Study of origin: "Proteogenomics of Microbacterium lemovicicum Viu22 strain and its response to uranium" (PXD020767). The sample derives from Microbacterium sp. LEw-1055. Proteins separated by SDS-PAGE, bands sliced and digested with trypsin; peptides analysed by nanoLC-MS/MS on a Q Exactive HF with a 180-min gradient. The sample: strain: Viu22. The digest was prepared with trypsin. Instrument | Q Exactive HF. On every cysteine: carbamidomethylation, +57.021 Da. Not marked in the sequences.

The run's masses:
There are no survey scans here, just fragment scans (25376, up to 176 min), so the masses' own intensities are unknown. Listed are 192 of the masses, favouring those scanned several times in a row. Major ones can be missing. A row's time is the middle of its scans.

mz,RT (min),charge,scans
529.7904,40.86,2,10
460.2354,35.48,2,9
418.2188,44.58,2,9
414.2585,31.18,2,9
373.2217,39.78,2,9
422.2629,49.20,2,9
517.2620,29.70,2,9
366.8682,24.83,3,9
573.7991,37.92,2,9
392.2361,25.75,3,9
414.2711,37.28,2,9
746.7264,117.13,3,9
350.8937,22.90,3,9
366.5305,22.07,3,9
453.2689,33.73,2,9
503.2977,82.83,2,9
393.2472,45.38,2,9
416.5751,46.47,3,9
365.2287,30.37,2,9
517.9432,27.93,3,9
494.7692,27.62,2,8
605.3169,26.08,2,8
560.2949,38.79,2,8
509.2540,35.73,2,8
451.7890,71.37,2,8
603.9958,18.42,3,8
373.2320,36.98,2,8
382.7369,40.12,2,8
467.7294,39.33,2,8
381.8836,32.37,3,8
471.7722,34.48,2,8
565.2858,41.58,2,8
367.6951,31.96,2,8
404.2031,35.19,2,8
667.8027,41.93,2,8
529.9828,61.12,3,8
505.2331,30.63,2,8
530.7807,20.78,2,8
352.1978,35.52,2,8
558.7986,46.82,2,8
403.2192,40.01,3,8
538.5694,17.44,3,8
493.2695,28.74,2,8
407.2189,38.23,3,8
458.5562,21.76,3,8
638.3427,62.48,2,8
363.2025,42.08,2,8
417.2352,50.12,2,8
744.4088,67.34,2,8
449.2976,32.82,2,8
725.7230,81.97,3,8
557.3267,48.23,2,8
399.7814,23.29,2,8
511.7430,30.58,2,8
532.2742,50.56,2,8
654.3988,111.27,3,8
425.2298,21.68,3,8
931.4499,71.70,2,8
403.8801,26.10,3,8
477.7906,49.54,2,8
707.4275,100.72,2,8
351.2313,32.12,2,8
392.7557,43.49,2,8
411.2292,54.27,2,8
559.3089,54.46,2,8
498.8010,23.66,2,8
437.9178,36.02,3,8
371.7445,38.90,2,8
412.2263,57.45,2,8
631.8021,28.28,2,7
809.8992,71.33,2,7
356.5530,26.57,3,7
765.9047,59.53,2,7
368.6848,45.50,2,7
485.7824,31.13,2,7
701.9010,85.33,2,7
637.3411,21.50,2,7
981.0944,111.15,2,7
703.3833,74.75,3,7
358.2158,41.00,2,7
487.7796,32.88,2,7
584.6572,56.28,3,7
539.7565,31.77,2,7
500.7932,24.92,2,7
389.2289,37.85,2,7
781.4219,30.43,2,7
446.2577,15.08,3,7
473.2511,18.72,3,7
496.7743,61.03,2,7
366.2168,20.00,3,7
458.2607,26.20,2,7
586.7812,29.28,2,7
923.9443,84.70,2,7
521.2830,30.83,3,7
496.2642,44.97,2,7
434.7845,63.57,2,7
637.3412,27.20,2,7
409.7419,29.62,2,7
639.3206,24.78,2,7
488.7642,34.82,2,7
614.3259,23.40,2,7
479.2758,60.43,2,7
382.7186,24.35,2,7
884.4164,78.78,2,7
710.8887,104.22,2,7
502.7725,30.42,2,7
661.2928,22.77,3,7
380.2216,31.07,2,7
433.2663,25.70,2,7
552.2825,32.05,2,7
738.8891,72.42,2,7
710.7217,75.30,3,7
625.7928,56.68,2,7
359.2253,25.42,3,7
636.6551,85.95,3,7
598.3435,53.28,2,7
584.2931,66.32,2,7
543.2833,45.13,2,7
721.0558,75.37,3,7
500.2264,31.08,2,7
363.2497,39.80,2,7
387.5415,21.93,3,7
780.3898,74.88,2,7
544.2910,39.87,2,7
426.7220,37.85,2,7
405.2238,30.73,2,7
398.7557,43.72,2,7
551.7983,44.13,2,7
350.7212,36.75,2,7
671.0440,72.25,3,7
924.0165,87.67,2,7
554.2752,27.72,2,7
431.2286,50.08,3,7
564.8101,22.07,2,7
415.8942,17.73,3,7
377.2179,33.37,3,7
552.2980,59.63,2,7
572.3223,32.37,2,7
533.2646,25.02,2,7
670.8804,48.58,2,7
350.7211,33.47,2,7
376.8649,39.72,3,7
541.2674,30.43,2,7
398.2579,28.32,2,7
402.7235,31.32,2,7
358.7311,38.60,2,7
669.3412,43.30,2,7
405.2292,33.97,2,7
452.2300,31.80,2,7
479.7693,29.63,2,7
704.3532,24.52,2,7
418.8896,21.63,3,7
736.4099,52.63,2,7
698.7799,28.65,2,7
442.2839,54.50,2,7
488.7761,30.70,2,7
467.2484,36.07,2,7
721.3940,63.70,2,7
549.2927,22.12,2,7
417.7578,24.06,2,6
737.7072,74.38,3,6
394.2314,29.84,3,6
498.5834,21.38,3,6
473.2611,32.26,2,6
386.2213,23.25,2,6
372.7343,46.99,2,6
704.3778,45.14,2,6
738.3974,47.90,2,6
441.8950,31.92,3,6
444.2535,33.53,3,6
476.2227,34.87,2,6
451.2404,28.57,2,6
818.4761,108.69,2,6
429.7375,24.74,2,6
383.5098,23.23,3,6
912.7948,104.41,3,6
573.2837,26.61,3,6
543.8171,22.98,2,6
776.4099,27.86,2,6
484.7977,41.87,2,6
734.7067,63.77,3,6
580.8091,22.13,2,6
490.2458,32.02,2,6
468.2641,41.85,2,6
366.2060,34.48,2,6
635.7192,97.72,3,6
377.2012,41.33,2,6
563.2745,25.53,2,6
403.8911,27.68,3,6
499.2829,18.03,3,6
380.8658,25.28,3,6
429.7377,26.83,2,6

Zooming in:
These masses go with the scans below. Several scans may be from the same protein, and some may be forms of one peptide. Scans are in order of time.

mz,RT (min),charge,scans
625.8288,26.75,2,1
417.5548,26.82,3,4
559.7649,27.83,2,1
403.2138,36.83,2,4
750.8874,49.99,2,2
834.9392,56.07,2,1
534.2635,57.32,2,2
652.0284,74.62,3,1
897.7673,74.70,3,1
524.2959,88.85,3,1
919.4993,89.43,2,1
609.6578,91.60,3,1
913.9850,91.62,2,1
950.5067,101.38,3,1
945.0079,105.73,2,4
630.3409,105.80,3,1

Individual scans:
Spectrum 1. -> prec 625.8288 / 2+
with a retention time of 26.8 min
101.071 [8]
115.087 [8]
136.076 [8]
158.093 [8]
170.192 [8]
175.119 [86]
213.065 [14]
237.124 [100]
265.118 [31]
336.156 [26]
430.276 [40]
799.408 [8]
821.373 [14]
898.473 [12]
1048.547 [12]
Annotated peaks: y1 +R 175.12, y4 +AAI 430.28, b2 +TY 265.12, b3 +A 336.16, b7 821.37, y1-NH3 158.09, y7-NH3 799.41, y8-NH3 898.47, a2 237.12, immonium Y 136.08
Likeliest peptide: TYAVDRDAAIR [0.90]

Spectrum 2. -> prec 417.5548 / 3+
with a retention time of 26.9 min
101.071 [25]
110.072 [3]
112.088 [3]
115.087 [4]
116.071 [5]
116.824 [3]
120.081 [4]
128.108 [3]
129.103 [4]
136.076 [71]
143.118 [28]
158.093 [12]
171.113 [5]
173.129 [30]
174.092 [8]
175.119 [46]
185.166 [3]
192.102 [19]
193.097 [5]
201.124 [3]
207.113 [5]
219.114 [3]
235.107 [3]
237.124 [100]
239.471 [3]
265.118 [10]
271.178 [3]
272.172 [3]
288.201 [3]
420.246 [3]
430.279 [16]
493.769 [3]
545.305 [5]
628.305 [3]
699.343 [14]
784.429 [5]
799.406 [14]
The same neutral mass as scan 1, at another charge and at about the same time. Shared peaks include that scan's b2, y1 and y4.
Annotated peaks: y1 +R 175.12, y2 +I 288.20, y4 +AA 430.28, y5 +D 545.31, y9^2 493.77, b2 +TY 265.12, y1-NH3 158.09, y2-NH3 271.18, y7-NH3 799.41, a2 237.12, internal AV-CO 143.12, internal AV 171.11, internal YA-CO 207.11, internal YA 235.11, immonium R-NH3 112.09, immonium Y 136.08
Likeliest peptide: TYAVDRDAAIR [0.99]

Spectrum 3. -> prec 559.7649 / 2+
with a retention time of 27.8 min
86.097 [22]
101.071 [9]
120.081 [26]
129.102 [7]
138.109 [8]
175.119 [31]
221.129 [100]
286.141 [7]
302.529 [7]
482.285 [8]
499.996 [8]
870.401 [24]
Annotated peaks: y1 +R 175.12, y4 +LHG 482.29, y8 870.40, a2 221.13, immonium L/I 86.10, immonium F 120.08
Likeliest peptide: TFSADDLHGR [0.90]

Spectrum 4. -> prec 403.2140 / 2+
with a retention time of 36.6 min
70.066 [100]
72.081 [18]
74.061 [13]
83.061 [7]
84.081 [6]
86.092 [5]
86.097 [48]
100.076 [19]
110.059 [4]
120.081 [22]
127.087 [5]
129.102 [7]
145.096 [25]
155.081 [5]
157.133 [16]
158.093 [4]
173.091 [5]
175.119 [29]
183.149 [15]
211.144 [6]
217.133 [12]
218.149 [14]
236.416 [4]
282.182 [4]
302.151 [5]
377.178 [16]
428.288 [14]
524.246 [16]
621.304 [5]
Annotated peaks: y1 +R 175.12, y3 +SD 377.18, y4 +F 524.25, y5 +P 621.30, b3 +LAP 282.18, y1-NH3 158.09, y5-H2O^2 302.15, a2 157.13, immonium P 70.07, immonium L/I 86.10, immonium F 120.08
Likeliest peptide: LAPFSDR [0.95]

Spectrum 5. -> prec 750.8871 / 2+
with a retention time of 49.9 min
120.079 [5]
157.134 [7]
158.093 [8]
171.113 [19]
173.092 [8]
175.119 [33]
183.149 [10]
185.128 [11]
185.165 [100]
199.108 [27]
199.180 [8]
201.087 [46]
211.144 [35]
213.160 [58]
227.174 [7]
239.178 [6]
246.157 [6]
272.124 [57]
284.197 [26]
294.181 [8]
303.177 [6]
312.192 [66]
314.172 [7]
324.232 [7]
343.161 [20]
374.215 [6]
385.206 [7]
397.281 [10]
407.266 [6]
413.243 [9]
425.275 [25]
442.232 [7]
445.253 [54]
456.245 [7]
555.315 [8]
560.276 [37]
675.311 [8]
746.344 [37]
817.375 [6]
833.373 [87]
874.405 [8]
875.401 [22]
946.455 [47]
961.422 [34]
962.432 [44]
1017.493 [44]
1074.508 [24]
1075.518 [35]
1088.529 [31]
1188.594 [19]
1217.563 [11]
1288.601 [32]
Annotated peaks: y1 +R 175.12, y2 +A 246.16, y3 +G 303.18, y4 +A 374.22, y5 +A 445.25, y6 +D 560.28, y7 +D 675.31, y8 +A 746.34, y9 +S 833.37, y10 +L 946.46, y11 +A 1017.49, y12 +A 1088.53, y13 +E 1217.56, y14 +A 1288.60, b2 +VI 213.16, b3 +A 284.20, b4 +E 413.24, b6 +AA 555.32, y1-NH3 158.09, a2 185.17, internal IA-CO 157.13, internal AE-CO 173.09, internal IA 185.13, internal AE 201.09, internal AEA 272.12, internal IAE 314.17, internal AEAA 343.16, internal IAEA 385.21
Likeliest peptide: VIAEAALSADDAAGAR [0.99]
Probably co-isolated: TPLIISGPSSGEANR [z=2] - b2 199.11, b3 312.19, b4 425.28, y8 817.38, y9 874.41

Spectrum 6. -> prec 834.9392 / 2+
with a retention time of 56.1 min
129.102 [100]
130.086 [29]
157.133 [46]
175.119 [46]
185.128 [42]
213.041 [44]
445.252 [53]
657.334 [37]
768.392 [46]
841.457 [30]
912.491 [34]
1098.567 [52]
Annotated peaks: y1 +R 175.12, y4 +AAQ 445.25, y6 +PD 657.33, y8 +AL 841.46, y9 +A 912.49, y10 +W 1098.57, b2 +AI 185.13, a2 157.13
Likeliest peptide: AIEKEWAALPDAAQR [0.99]

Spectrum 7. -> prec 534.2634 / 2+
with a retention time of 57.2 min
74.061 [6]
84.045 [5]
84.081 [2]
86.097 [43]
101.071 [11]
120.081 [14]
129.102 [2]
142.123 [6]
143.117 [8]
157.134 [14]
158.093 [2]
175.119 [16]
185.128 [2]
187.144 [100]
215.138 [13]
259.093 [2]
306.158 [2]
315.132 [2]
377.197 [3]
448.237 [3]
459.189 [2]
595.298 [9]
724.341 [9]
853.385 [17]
Annotated peaks: y1 +R 175.12, y2 +M 306.16, y3 +A 377.20, y4 +A 448.24, y5 +F 595.30, y6 +E 724.34, y7 +E 853.39, b2 +TI 215.14, y1-NH3 158.09, a1 74.06, a2 187.14, internal EE 259.09, immonium E-H2O 84.05, immonium L/I 86.10, immonium F 120.08
Likeliest peptide: TIEEFAAMR [0.99]

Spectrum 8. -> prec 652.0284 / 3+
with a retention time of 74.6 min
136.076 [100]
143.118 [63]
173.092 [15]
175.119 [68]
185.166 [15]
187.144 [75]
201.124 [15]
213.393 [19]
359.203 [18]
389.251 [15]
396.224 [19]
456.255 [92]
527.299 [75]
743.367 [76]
Annotated peaks: y1 +R 175.12, y3 +PS 359.20, y4 +P 456.26, y5 +A 527.30, y7 +SE 743.37, a2 187.14, internal AT 173.09, internal TV 201.12
Likeliest peptide: TLQQLLKDATVSEAPPSR [0.90]

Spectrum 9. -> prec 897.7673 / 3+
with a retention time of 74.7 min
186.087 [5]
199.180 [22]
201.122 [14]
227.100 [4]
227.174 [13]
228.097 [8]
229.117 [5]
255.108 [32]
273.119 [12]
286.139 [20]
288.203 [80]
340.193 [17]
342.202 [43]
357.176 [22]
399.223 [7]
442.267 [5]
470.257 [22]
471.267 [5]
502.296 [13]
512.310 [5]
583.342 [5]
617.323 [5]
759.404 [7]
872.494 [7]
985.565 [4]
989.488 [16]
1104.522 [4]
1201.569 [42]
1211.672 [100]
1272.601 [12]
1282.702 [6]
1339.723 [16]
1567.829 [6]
Annotated peaks: y2 +LR 288.20, y4 +VD 502.30, y5 +D 617.32, y9 989.49, y10 +D 1104.52, y11 +P 1201.57, y12 +A 1272.60, b3 +AGG 186.09, b4 +S 273.12, b4-H2O 255.11
Likeliest peptide: AGGSISGNDGTLFNKAPDGSIDDVDLR [0.90]
Probably co-isolated: LIDLGAPEIIVNNEKR [z=2] - b2 227.17, b3 342.20, b5 512.31, b6 583.34, y6 759.40, y7 872.49, y10 1211.67, y11 1282.70, y12 1339.72

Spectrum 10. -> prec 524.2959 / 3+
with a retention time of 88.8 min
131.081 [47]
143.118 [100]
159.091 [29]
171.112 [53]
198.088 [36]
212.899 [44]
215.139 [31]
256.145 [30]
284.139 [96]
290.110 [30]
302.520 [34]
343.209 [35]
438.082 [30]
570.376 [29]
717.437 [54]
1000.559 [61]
Annotated peaks: y3 +PAR 343.21, y5 +VK 570.38, y6 +F 717.44, y8 +PW 1000.56, b3-H2O 198.09, a2 131.08, immonium W 159.09
Likeliest peptide: ASGLELPWFVKPAR [0.90]

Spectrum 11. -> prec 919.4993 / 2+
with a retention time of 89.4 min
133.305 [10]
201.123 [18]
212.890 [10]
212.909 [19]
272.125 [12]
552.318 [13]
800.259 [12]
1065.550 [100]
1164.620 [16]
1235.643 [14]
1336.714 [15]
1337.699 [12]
Annotated peaks: y4 552.32, y9 1065.55, y10 +V 1164.62, y11 +A 1235.64, y12 +T 1336.71, b3-H2O 272.13, internal SL 201.12
Likeliest peptide: TTSLVTAVPLSTDLYTR [0.90]

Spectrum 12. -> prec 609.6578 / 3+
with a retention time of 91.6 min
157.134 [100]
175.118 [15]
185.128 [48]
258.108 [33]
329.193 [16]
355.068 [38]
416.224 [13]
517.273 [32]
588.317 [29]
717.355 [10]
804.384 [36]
Annotated peaks: y1 +R 175.12, y3 +PG 329.19, y4 +S 416.22, y5 +T 517.27, y6 +A 588.32, y7 +E 717.36, y8 +S 804.38, b2 +AI 185.13, a2 157.13, internal AAD 258.11
Likeliest peptide: AIAADIVAQGLSEATSPGR [0.90]

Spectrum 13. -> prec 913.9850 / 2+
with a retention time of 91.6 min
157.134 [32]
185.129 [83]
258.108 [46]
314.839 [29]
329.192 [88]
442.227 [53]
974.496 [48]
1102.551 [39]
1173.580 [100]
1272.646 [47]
Annotated peaks: y3 +PGR 329.19, y10 974.50, y11 +Q 1102.55, y12 +A 1173.58, y13 +V 1272.65, b2 +AI 185.13, b5 +AAD 442.23, a2 157.13, internal AAD 258.11
Likeliest peptide: AIAADIVAQGLSEATSPGR [0.90]

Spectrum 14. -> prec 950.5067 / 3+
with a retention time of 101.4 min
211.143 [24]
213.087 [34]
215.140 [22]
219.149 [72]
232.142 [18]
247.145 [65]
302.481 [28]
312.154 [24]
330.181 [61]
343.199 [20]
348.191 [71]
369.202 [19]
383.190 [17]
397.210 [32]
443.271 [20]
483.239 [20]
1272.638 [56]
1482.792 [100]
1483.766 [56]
Annotated peaks: y2 +GR 232.14, y3 +H 369.20, y4 +N 483.24, y13 1272.64, y15 +PI 1482.79, b2 +FV 247.15, b3 +T 348.19, b3-H2O 330.18, b4-H2O 443.27, a2 219.15, internal PI 211.14, internal PD 213.09, internal TL 215.14, internal PDV 312.15, internal TLQ 343.20, internal PIGE 397.21
Likeliest peptide: FVTLQPDVPIGEAPIGSGFAASIVNHGR [0.90]

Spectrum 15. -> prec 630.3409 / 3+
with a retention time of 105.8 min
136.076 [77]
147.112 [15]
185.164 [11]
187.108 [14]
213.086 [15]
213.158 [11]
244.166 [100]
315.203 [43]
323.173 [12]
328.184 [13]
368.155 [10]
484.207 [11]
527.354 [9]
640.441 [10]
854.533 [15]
Annotated peaks: y1 +K 147.11, y2 +P 244.17, y3 +A 315.20, y5 +LV 527.35, y6 +I 640.44, y8 +DV 854.53, b3 +FGY 368.16, internal VI-CO 185.16, internal PD 213.09, internal VI 213.16, internal DVI 328.18, internal PDGVD 484.21, immonium Y 136.08
Likeliest peptide: FGYIDAPDGVDVILVAPK [0.90]

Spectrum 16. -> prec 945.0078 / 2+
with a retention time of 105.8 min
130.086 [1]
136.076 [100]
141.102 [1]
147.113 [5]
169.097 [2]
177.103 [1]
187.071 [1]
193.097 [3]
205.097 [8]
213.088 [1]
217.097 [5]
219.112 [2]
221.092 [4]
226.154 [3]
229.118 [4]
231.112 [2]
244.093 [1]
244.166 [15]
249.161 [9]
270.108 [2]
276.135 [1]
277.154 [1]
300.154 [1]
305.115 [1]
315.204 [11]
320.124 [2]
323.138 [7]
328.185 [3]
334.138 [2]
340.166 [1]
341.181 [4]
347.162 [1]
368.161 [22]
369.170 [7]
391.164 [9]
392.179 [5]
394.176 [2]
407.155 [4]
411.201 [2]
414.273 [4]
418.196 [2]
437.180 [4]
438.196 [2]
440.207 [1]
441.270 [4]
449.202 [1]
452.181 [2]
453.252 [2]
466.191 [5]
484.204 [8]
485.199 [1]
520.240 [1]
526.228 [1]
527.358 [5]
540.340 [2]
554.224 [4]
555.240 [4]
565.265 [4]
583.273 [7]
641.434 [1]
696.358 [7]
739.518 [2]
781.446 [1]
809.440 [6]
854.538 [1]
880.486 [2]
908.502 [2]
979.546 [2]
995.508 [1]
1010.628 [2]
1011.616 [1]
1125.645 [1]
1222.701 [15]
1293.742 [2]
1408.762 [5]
Same neutral mass as scan 15, in a different charge state and at about the same time. Shared peaks include scan 15's b3, y1, y2, y3, y5 and y8.
Annotated peaks: y1 +K 147.11, y2 +P 244.17, y3 +A 315.20, y4 +V 414.27, y5 +L 527.36, y7 +VI 739.52, y8 +D 854.54, y10 +GV 1010.63, y11 +D 1125.65, y12 +P 1222.70, y13 +A 1293.74, y14 +D 1408.76, b2 +FG 205.10, b3 +Y 368.16, y1-NH3 130.09, y2-H2O 226.15, a2 177.10, a3 340.17, internal AP-CO 141.10, internal AP 169.10, internal DA 187.07, internal GY-CO 193.10, internal PD 213.09, internal GY 221.09, internal ID 229.12, internal YI-CO 249.16, internal PDG 270.11, internal YI 277.15, internal IDA 300.15, internal DVI 328.19, internal YID 392.18, internal DVIL 441.27, internal GYID 449.20, internal PDGVD 484.20, internal PDGVDV 583.27, immonium Y 136.08
Likeliest peptide: FGYIDAPDGVDVILVAPK [0.99]

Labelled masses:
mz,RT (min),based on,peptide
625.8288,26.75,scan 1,TYAVDRDAAIR
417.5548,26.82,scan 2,TYAVDRDAAIR
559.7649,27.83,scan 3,TFSADDLHGR
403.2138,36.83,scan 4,LAPFSDR
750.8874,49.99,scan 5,VIAEAALSADDAAGAR
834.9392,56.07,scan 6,AIEKEWAALPDAAQR
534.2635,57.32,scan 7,TIEEFAAMR
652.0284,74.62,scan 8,TLQQLLKDATVSEAPPSR
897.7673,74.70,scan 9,AGGSISGNDGTLFNKAPDGSIDDVDLR
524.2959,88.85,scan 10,ASGLELPWFVKPAR
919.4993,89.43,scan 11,TTSLVTAVPLSTDLYTR
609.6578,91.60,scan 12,AIAADIVAQGLSEATSPGR
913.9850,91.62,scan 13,AIAADIVAQGLSEATSPGR
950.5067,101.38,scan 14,FVTLQPDVPIGEAPIGSGFAASIVNHGR
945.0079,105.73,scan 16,FGYIDAPDGVDVILVAPK
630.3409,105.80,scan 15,FGYIDAPDGVDVILVAPK